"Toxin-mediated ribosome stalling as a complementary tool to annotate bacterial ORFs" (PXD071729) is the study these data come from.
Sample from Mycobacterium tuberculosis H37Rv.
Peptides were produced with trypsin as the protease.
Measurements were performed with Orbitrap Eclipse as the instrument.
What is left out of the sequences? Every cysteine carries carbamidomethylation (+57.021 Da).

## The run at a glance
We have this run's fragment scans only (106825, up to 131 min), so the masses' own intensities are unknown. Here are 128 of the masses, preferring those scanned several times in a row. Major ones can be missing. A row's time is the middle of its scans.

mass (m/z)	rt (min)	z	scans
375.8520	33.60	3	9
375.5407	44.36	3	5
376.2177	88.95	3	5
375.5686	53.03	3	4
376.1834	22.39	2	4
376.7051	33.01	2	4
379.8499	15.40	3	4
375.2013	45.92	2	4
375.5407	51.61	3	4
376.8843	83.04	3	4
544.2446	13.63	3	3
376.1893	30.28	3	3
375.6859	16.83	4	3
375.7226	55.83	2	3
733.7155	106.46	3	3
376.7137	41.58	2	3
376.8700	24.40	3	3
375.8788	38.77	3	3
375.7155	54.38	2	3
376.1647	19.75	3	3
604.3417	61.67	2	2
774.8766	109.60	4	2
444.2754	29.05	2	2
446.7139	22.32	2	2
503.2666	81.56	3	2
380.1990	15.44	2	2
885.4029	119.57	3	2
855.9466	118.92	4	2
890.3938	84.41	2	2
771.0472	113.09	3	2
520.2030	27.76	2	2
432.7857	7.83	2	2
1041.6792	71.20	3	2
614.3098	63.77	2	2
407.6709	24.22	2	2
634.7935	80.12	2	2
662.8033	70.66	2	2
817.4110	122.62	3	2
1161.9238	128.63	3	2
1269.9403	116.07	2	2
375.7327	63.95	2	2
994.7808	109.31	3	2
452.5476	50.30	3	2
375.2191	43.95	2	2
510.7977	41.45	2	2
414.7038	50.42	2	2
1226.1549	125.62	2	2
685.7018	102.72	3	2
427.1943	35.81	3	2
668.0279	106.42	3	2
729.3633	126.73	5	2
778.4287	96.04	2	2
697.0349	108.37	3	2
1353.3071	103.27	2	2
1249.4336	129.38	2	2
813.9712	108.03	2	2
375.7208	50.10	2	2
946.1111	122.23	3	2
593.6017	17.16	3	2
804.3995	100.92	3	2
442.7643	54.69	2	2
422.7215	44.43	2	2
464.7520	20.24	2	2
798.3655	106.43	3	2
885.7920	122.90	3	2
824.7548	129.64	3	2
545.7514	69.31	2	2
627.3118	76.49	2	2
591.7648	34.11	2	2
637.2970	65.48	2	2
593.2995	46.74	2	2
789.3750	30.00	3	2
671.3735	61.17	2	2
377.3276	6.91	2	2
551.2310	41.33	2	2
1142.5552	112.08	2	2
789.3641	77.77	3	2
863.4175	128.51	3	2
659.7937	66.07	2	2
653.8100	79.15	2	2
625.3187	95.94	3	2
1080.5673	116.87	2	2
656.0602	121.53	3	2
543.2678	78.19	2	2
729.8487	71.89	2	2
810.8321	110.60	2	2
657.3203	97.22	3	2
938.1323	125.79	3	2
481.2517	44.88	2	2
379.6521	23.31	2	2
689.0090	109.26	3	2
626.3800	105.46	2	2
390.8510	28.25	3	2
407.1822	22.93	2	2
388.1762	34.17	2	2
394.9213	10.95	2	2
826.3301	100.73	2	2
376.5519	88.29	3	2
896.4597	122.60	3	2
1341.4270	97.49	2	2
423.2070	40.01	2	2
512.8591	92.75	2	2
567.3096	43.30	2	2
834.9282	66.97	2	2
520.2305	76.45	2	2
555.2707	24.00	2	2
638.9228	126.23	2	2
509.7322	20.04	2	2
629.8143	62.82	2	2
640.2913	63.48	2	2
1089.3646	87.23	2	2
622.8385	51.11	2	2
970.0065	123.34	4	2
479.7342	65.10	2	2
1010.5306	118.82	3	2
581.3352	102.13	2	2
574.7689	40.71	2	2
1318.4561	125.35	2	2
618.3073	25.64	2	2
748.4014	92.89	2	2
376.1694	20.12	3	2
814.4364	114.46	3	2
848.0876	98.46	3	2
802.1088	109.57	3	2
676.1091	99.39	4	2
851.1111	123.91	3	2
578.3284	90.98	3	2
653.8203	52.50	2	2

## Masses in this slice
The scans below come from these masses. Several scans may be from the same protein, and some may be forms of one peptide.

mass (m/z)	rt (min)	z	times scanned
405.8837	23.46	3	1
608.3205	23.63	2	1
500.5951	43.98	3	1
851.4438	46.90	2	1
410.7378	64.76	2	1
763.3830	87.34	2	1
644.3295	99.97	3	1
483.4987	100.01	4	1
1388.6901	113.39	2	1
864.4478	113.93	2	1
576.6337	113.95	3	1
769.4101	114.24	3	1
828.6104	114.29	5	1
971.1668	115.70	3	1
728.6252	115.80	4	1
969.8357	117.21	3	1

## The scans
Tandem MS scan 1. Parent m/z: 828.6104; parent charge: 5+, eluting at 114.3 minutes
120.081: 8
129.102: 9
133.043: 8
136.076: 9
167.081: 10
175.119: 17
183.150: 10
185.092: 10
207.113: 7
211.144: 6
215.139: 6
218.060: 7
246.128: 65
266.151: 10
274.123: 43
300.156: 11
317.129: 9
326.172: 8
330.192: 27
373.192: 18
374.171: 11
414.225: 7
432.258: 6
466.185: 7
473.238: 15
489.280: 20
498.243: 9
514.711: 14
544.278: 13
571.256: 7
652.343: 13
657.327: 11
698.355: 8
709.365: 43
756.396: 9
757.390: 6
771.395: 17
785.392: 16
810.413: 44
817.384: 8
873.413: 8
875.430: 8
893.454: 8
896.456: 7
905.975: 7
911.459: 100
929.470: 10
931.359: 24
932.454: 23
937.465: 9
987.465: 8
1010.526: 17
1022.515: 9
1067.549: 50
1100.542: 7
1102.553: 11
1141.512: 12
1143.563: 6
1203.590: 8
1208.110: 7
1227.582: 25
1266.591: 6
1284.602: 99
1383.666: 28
Leading candidate: GASHTSQM[+15.9949]DPLLGELTAELQGIKPTSPTCGIFSTVHEGR
Assignment confidence: high
From: Polyketide synthase Pks13 (pks13, I6X8D2)
Peaks accounted for:
175.119,y1
498.243,y4
698.355,y6
785.392,y7
932.454,y8
1102.553,y10
873.413,y16^2+
937.465,y17^2+
1022.515,y19^2+
931.359,b9
466.185,b9^2+
514.711,b10^2+
1141.512,b11
571.256,b11^2+
120.081,F immonium
133.043,C(cam) immonium

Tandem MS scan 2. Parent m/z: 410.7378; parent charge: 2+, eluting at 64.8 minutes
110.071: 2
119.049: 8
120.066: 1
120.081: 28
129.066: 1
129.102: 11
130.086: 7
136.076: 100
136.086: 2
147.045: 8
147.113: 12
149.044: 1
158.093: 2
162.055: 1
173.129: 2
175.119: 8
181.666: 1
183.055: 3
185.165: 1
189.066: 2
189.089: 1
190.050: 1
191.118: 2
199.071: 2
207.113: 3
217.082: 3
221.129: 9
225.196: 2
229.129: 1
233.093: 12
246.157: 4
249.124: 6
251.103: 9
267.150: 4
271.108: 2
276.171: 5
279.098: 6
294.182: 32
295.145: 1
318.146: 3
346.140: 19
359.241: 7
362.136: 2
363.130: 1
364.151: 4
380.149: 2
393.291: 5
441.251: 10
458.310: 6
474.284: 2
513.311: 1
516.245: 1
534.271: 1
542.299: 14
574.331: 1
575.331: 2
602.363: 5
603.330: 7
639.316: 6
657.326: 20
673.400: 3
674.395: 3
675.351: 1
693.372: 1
Leading candidate: FAGGLSLR
Assignment confidence: low
From: Polyketide synthase Pks13 (pks13, I6X8D2), if the peptide is right
Peaks accounted for:
175.119,y1
602.363,y6
673.400,y7
158.093,y1-NH3
191.118,a2
120.081,F immonium

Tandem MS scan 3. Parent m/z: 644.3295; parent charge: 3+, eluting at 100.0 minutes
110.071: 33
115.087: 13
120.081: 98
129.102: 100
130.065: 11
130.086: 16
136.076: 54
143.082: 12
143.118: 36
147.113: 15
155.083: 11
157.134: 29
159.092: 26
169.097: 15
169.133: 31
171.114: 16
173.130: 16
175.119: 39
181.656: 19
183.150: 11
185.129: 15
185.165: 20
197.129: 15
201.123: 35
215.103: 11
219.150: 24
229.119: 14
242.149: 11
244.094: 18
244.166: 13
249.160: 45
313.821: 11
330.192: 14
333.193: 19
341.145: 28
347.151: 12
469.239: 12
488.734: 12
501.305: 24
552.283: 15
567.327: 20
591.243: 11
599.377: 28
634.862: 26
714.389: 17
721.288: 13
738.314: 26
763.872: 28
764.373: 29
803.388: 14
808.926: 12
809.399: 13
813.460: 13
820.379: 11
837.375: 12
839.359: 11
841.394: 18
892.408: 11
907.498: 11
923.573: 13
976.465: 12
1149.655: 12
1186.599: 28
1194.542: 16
Leading candidate: YIKPGGEPIHDVEYWK
Assignment confidence: high
From: Polyketide synthase Pks13 (pks13, I6X8D2)
Peaks accounted for:
147.113,y1
333.193,y2
976.465,y7
488.734,y7^2+
1186.599,y9
763.872,y13^2+
552.283,y14^3+
129.102,y1-H2O
130.086,y1-NH3
249.160,a2
244.094,internal GGE
341.145,internal PGGE
110.071,H immonium
136.076,Y immonium
159.092,W immonium
764.373,y13^2+ isotope

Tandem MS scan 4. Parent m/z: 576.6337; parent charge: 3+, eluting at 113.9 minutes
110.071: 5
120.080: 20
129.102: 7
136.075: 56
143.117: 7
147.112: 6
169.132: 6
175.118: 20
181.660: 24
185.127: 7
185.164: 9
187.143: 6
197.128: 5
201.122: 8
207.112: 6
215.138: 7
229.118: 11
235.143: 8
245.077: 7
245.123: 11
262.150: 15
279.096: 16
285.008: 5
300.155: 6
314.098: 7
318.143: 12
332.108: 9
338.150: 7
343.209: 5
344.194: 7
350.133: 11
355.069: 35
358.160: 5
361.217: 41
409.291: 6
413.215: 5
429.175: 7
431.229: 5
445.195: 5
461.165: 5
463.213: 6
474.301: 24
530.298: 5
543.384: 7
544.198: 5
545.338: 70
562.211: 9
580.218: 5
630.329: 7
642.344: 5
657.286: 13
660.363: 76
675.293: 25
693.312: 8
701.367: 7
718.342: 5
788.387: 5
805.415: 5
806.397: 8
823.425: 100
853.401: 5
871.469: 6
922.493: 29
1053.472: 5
Leading candidate: IDESFTLVYDALVSR
Assignment confidence: very high
From: Polyketide synthase Pks13 (pks13, I6X8D2)
Peaks accounted for:
175.118,y1
262.150,y2
361.217,y3
474.301,y4
545.338,y5
660.363,y6
823.425,y7
922.493,y8
642.344,y11^2+
229.118,b2
358.160,b3
445.195,b4
693.312,b6
806.397,b7
245.123,y2-NH3
343.209,y3-H2O
344.194,y3-NH3
805.415,y7-H2O
675.293,b6-H2O
788.387,b7-H2O
201.122,a2
185.127,internal AL
187.143,internal TL-CO
197.128,internal TL-H2O
215.138,internal TL
245.077,internal DE
279.096,internal YD
300.155,internal DAL
314.098,internal DES-H2O
332.108,internal DES
350.133,internal YDA
463.213,internal YDAL
120.080,F immonium
136.075,Y immonium

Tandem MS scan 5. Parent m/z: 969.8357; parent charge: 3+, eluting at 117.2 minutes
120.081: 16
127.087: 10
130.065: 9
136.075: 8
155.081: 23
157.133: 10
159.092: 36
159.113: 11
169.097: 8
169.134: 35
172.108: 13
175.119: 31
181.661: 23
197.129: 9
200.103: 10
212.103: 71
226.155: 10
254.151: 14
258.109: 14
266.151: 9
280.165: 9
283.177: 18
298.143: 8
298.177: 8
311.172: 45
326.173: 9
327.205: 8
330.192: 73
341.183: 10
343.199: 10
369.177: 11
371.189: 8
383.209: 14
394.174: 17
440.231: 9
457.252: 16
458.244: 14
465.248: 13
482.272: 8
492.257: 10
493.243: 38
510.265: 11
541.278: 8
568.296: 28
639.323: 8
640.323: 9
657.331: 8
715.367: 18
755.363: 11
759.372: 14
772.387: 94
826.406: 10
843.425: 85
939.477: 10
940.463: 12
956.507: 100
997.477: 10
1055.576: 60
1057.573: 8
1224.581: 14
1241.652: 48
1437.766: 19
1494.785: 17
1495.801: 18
Leading candidate: QAPNVFSVDGPVTTGPVWVLAGFGAQHR
Assignment confidence: very high
From: Polyketide synthase Pks13 (pks13, I6X8D2)
Peaks accounted for:
175.119,y1
440.231,y3
568.296,y5
715.367,y6
772.387,y7
956.507,y9
1055.576,y10
1241.652,y11
1437.766,y13
1494.785,y14
200.103,b2
510.265,b5
657.331,b6
843.425,b8
755.363,y7-NH3
939.477,y9-NH3
394.174,b4-NH3
492.257,b5-H2O
493.243,b5-NH3
639.323,b6-H2O
826.406,b8-NH3
940.463,b9-H2O
997.477,b10-H2O
172.108,a2
482.272,a5
127.087,internal GP-CO
155.081,internal GP
169.097,internal AP
169.134,internal PV-CO
197.129,internal PV
212.103,internal PN
254.151,internal GPV
280.165,internal PVT-H2O
298.177,internal PVT
311.172,internal PNV
369.177,internal VDGP
383.209,internal PVW
120.081,F immonium
159.092,W immonium
1495.801,y14 isotope

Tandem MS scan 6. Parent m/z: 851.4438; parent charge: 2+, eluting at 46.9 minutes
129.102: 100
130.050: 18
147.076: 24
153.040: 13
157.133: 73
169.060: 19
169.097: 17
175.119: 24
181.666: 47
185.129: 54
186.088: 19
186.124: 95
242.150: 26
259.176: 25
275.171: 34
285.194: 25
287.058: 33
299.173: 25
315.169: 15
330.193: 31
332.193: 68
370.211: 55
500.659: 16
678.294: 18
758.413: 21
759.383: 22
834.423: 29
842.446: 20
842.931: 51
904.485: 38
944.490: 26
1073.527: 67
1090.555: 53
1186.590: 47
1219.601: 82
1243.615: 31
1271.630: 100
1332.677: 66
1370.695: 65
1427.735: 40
Leading candidate: ALGQIEADRTSEVGKQ
Assignment confidence: very high
From: Polyketide synthase Pks13 (pks13, I6X8D2)
Peaks accounted for:
147.076,y1
275.171,y2
332.193,y3
904.485,y8
1090.555,y10
1219.601,y11
1332.677,y12
759.383,y14^2+
185.129,b2
242.150,b3
370.211,b4
1271.630,b12
1370.695,b13
1427.735,b14
130.050,y1-NH3
315.169,y3-NH3
1073.527,y10-NH3
157.133,a2
842.446,parent-H2O^2+
842.931,parent-NH3^2+
186.088,internal GQ
186.124,internal GK
285.194,internal VGK
299.173,internal LGQ

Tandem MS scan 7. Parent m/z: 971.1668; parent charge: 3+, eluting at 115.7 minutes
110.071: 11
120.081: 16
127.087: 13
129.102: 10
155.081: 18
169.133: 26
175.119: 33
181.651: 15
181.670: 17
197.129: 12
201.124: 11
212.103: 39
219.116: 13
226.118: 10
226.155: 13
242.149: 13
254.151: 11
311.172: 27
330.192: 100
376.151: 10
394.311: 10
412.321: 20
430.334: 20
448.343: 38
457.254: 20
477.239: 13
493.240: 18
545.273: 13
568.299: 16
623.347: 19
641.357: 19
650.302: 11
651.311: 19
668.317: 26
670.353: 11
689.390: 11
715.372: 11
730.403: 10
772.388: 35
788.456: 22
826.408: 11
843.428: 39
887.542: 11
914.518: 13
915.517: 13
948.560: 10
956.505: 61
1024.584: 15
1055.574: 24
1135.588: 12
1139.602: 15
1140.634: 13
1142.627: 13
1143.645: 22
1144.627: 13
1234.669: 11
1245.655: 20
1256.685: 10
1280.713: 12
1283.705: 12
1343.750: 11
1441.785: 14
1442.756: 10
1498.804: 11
Leading candidate: QAPNVFSVDGPVTTGPVW[+3.9949]VLAGFGAQHR
Assignment confidence: low
From: Polyketide synthase Pks13 (pks13, I6X8D2), if the peptide is right
Peaks accounted for:
175.119,y1
568.299,y5
715.372,y6
772.388,y7
956.505,y9
1055.574,y10
1245.655,y11
1441.785,y13
1498.804,y14
843.428,b8
493.240,b5-NH3
826.408,b8-NH3
242.149,internal LAG
254.151,internal GPV
311.172,internal PNV
545.273,internal PNVFS
110.071,H immonium
120.081,F immonium

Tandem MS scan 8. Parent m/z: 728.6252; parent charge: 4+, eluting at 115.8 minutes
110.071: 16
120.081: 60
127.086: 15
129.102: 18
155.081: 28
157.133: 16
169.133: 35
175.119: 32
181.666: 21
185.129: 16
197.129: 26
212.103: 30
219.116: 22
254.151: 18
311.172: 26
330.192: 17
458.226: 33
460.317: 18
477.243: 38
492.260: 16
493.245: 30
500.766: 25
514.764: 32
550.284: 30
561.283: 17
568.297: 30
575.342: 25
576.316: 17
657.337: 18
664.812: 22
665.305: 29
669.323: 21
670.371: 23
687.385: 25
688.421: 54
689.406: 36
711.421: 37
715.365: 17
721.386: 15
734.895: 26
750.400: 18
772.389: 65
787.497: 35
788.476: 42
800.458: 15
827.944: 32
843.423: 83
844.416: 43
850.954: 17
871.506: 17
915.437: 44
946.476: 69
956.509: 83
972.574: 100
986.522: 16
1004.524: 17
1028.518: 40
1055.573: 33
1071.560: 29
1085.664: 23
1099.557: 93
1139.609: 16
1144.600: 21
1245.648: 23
Leading candidate: QAPNVFSVDGPVTTGPVW[+3.9949]VLAGFGAQHR
Assignment confidence: low
From: Polyketide synthase Pks13 (pks13, I6X8D2), if the peptide is right
Peaks accounted for:
175.119,y1
568.297,y5
715.365,y6
772.389,y7
956.509,y9
1055.573,y10
1245.648,y11
721.386,y13^2+
850.954,y16^2+
657.337,b6
492.260,b5-H2O
493.245,b5-NH3
254.151,internal GPV
311.172,internal PNV
110.071,H immonium
120.081,F immonium

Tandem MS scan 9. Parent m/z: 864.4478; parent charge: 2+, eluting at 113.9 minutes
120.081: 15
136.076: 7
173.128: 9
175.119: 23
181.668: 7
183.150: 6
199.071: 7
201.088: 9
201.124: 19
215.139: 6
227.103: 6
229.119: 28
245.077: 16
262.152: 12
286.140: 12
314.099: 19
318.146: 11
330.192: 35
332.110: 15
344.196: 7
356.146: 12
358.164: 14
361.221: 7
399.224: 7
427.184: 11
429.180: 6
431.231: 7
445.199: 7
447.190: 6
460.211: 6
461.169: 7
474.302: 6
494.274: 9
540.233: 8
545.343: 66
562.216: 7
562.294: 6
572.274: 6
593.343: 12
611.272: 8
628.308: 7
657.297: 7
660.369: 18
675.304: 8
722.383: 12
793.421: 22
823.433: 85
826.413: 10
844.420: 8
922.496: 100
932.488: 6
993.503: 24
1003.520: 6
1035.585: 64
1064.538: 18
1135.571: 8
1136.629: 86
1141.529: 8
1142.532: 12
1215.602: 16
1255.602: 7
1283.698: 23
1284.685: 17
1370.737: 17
Same neutral mass as scan 4, in a different charge state and at about the same time. The peaks in common include that scan's y1, y2, y3, y4, y5, y6, y7 and y8.
Leading candidate: IDESFTLVYDALVSR
Assignment confidence: very high
From: Polyketide synthase Pks13 (pks13, I6X8D2)
Peaks accounted for:
175.119,y1
262.152,y2
361.221,y3
474.302,y4
545.343,y5
660.369,y6
823.433,y7
922.496,y8
1035.585,y9
1136.629,y10
1283.698,y11
1370.737,y12
229.119,b2
358.164,b3
445.199,b4
344.196,y3-NH3
427.184,b4-H2O
675.304,b6-H2O
201.124,a2
215.139,internal TL
245.077,internal DE
314.099,internal DES-H2O
332.110,internal DES
399.224,internal DALV
120.081,F immonium
136.076,Y immonium
Looks chimeric with: TVGETWGLPSPEEAAAAEAEVFATR [z=3] - y4 494.274, y5 593.343, y6 722.383, y7 793.421, b8 844.420, y9 993.503, y10 1064.538, y11 1135.571

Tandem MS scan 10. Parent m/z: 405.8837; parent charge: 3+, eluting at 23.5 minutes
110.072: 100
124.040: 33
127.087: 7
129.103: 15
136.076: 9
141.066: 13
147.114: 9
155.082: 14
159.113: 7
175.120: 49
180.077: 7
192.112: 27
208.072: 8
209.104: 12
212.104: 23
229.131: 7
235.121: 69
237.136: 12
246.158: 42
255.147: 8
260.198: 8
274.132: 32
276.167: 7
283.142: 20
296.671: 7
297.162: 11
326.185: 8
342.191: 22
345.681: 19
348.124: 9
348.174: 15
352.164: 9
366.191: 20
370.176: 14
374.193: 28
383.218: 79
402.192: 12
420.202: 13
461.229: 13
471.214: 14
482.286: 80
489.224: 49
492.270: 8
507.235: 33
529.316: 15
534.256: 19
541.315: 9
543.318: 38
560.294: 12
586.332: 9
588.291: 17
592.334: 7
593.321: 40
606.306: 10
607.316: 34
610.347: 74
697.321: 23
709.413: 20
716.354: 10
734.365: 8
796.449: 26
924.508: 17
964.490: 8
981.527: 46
Leading candidate: HPGGASVQVHAR
Assignment confidence: very high
From: Polyketide synthase Pks13 (pks13, I6X8D2)
Peaks accounted for:
175.120,y1
246.158,y2
383.218,y3
192.112,y3^2+
482.286,y4
610.347,y5
709.413,y6
796.449,y7
924.508,y9
981.527,y10
235.121,b2
420.202,b5
507.235,b6
606.306,b7
734.365,b8
229.131,y2-NH3
366.191,y3-NH3
593.321,y5-NH3
297.162,y5-NH3^2+
274.132,b3-H2O
402.192,b5-H2O
489.224,b6-H2O
588.291,b7-H2O
716.354,b8-H2O
127.087,internal PG-CO
155.082,internal PG
209.104,internal HA
212.104,internal PGG
237.136,internal VH
283.142,internal PGGA
370.176,internal PGGAS
110.072,H immonium

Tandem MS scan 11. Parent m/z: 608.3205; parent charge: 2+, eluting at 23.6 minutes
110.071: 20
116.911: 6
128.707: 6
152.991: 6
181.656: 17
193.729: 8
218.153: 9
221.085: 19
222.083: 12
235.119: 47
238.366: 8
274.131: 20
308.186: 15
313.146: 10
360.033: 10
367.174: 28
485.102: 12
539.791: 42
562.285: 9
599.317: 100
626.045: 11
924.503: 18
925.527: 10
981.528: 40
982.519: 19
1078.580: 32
The same neutral mass as scan 10, in a different charge state and at about the same time. Recurring here: scan 10's b2, y9 and y10.
Leading candidate: HPGGASVQVHAR
Assignment confidence: high
From: Polyketide synthase Pks13 (pks13, I6X8D2)
Peaks accounted for:
924.503,y9
981.528,y10
1078.580,y11
539.791,y11^2+
235.119,b2
274.131,b3-H2O
599.317,parent-H2O^2+
110.071,H immonium

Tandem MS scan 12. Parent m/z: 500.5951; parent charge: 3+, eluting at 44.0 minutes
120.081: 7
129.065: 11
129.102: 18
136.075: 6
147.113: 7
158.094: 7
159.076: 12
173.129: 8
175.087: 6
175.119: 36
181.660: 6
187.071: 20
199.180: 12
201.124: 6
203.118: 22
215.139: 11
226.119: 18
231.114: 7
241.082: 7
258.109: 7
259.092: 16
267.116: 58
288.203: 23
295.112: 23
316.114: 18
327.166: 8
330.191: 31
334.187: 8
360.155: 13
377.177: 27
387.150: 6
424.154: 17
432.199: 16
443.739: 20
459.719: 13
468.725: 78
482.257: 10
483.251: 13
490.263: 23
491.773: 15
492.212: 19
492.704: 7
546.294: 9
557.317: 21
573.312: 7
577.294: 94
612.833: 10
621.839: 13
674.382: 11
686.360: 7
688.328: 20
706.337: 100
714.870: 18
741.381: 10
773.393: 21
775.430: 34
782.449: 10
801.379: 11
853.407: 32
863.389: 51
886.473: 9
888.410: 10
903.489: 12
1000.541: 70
Leading candidate: AGEEIPQTKEEIR
Assignment confidence: very high
From: Polyketide synthase Pks13 (pks13, I6X8D2)
Peaks accounted for:
175.119,y1
288.203,y2
546.294,y4
674.382,y5
775.430,y6
903.489,y7
1000.541,y8
557.317,y9^2+
621.839,y10^2+
686.360,y11^2+
714.870,y12^2+
129.065,b2
258.109,b3
387.150,b4
158.094,y1-NH3
443.739,y7-NH3^2+
491.773,y8-H2O^2+
612.833,y10-H2O^2+
316.114,internal GEE
327.166,internal PQT
Looks chimeric with: M[+15.9949]FESLSDR [z=2] - b2 295.112, y3 377.177, b3 424.154, y4 490.263, y5 577.294, y6 706.337, y7 853.407

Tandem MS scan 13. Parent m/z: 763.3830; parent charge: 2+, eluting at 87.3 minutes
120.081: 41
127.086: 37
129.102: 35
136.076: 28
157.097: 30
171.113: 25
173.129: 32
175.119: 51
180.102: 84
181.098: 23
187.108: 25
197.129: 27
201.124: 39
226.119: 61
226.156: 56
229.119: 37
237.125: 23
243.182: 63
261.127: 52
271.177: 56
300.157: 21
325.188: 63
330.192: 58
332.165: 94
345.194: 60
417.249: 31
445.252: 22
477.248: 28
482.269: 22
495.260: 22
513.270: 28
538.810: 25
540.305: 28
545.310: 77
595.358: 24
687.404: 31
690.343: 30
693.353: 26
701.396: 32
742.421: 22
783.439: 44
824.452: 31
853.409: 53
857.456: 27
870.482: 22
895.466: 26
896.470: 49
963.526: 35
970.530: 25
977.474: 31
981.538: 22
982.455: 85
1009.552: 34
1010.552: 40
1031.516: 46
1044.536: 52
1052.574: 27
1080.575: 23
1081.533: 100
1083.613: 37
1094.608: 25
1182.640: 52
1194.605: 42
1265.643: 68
Leading candidate: LM[+15.9949]ALVEYSADEIR
Assignment confidence: very high
From: Polyketide synthase Pks13 (pks13, I6X8D2)
Peaks accounted for:
175.119,y1
417.249,y3
690.343,y6
853.409,y7
982.455,y8
1081.533,y9
1194.605,y10
1265.643,y11
261.127,b2
332.165,b3
445.252,b4
271.177,y2-NH3
197.129,b2-CH4SO
136.076,Y immonium

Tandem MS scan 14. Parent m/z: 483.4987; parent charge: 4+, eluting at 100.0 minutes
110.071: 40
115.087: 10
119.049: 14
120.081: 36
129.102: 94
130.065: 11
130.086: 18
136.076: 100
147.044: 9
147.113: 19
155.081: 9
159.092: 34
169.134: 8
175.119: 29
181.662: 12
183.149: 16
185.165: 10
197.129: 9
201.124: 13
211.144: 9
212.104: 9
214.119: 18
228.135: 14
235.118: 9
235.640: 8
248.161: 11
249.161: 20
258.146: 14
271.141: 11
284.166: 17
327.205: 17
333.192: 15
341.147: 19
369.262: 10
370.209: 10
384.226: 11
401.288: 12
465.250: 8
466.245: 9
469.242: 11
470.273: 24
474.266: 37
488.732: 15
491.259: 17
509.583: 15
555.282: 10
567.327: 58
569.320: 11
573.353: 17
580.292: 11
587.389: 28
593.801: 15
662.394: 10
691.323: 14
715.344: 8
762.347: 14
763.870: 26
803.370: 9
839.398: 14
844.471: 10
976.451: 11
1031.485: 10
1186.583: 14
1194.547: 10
The same neutral mass as scan 3, in a different charge state and at about the same time. Shared peaks include that scan's y1, y2, y7, y7^2+, y9 and y13^2+.
Leading candidate: YIKPGGEPIHDVEYWK
Assignment confidence: high
From: Polyketide synthase Pks13 (pks13, I6X8D2)
Peaks accounted for:
147.113,y1
333.192,y2
839.398,y6
976.451,y7
488.732,y7^2+
1186.583,y9
593.801,y9^2+
715.344,y12^2+
763.870,y13^2+
509.583,y13^3+
129.102,y1-H2O
130.086,y1-NH3
249.161,a2
212.104,internal PGG
341.147,internal PGGE
465.250,internal IHDV
110.071,H immonium
136.076,Y immonium
159.092,W immonium

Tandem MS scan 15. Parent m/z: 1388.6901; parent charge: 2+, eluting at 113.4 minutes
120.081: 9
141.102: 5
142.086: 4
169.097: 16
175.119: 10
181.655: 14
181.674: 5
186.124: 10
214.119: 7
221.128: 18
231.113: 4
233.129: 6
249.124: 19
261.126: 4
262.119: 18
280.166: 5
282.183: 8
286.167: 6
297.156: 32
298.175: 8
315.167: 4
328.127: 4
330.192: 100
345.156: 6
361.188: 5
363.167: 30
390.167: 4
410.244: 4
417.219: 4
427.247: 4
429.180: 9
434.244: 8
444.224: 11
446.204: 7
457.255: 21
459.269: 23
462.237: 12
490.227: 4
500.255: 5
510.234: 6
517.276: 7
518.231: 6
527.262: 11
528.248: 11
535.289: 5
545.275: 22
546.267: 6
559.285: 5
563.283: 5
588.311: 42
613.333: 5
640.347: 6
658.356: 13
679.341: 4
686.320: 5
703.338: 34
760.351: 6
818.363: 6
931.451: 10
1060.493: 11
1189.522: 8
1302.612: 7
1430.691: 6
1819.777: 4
Leading candidate: TFNVTIPAIPYEQLEELDDEGQVR
Assignment confidence: very high
From: Polyketide synthase Pks13 (pks13, I6X8D2)
Peaks accounted for:
175.119,y1
459.269,y4
588.311,y5
703.338,y6
818.363,y7
931.451,y8
1060.493,y9
1189.522,y10
1302.612,y11
1430.691,y12
249.124,b2
363.167,b3
462.237,b4
563.283,b5
231.113,b2-H2O
345.156,b3-H2O
444.224,b4-H2O
545.275,b5-H2O
658.356,b6-H2O
221.128,a2
535.289,a5
141.102,internal PA-CO
169.097,internal PA
186.124,internal NV-CO
214.119,internal NV
233.129,internal PY-CO
261.126,internal PY
262.119,internal FN
282.183,internal IPA
297.156,internal NVT-H2O
315.167,internal NVT
361.188,internal FNV
390.167,internal PYE
760.351,internal PYEQLE
120.081,F immonium

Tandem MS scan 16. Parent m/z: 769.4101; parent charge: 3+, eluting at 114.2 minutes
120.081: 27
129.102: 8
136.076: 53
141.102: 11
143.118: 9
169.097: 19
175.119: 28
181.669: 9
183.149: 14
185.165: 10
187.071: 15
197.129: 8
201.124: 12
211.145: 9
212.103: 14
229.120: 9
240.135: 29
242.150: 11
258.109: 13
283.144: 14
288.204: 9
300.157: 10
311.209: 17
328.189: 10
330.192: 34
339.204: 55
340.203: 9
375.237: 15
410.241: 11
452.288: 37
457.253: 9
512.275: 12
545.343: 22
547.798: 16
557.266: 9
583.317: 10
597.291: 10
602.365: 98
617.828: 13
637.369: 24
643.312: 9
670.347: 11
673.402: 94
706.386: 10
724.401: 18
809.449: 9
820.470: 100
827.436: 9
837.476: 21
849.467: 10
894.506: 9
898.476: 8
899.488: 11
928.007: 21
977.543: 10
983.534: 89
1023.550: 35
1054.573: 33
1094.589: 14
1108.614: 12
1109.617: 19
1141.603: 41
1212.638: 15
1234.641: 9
Leading candidate: PAAVIGQSLGEAASAYFAGGLSLR
Assignment confidence: very high
From: Polyketide synthase Pks13 (pks13, I6X8D2)
Peaks accounted for:
175.119,y1
288.204,y2
375.237,y3
545.343,y5
602.365,y6
673.402,y7
820.470,y8
983.534,y9
1054.573,y10
1141.603,y11
1212.638,y12
169.097,b2
240.135,b3
339.204,b4
452.288,b5
637.369,b7
724.401,b8
894.506,b10
1023.550,b11
1094.589,b12
706.386,b8-H2O
1234.641,b14-H2O
141.102,a2
311.209,a4
187.071,internal GE
201.124,internal SL
242.150,internal AAV
258.109,internal GEA
300.157,internal LGE
120.081,F immonium
136.076,Y immonium

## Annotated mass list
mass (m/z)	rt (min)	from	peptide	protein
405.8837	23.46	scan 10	HPGGASVQVHAR	pks13
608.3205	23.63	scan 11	HPGGASVQVHAR	pks13
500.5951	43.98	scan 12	AGEEIPQTKEEIR	pks13
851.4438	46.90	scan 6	ALGQIEADRTSEVGKQ	pks13
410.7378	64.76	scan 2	FAGGLSLR (uncertain)	pks13, if the peptide is right
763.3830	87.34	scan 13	LM[+15.9949]ALVEYSADEIR	pks13
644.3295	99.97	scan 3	YIKPGGEPIHDVEYWK	pks13
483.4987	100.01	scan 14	YIKPGGEPIHDVEYWK	pks13
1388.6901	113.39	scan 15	TFNVTIPAIPYEQLEELDDEGQVR	pks13
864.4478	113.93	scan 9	IDESFTLVYDALVSR	pks13
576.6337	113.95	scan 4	IDESFTLVYDALVSR	pks13
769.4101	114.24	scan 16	PAAVIGQSLGEAASAYFAGGLSLR	pks13
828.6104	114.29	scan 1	GASHTSQM[+15.9949]DPLLGELTAELQGIKPTSPTCGIFSTVHEGR	pks13
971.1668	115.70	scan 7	QAPNVFSVDGPVTTGPVW[+3.9949]VLAGFGAQHR (only a guess)	pks13, if the peptide is right
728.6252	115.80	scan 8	QAPNVFSVDGPVTTGPVW[+3.9949]VLAGFGAQHR (only a guess)	pks13, if the peptide is right
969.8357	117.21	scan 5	QAPNVFSVDGPVTTGPVWVLAGFGAQHR	pks13

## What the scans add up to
- Scans 1, 3, 4, 5, 6, 9, 10, 11, 12, 13, 14, 15 and 16: 10 peptides of Polyketide synthase Pks13 (pks13, I6X8D2). These scans cover residues 697-724, 794-817, 844-856, 906-960, 1145-1171, 1564-1576, 1589-1612 and 1718-1733 of its 1733 residues. Scans 2, 7 and 8 may belong here too.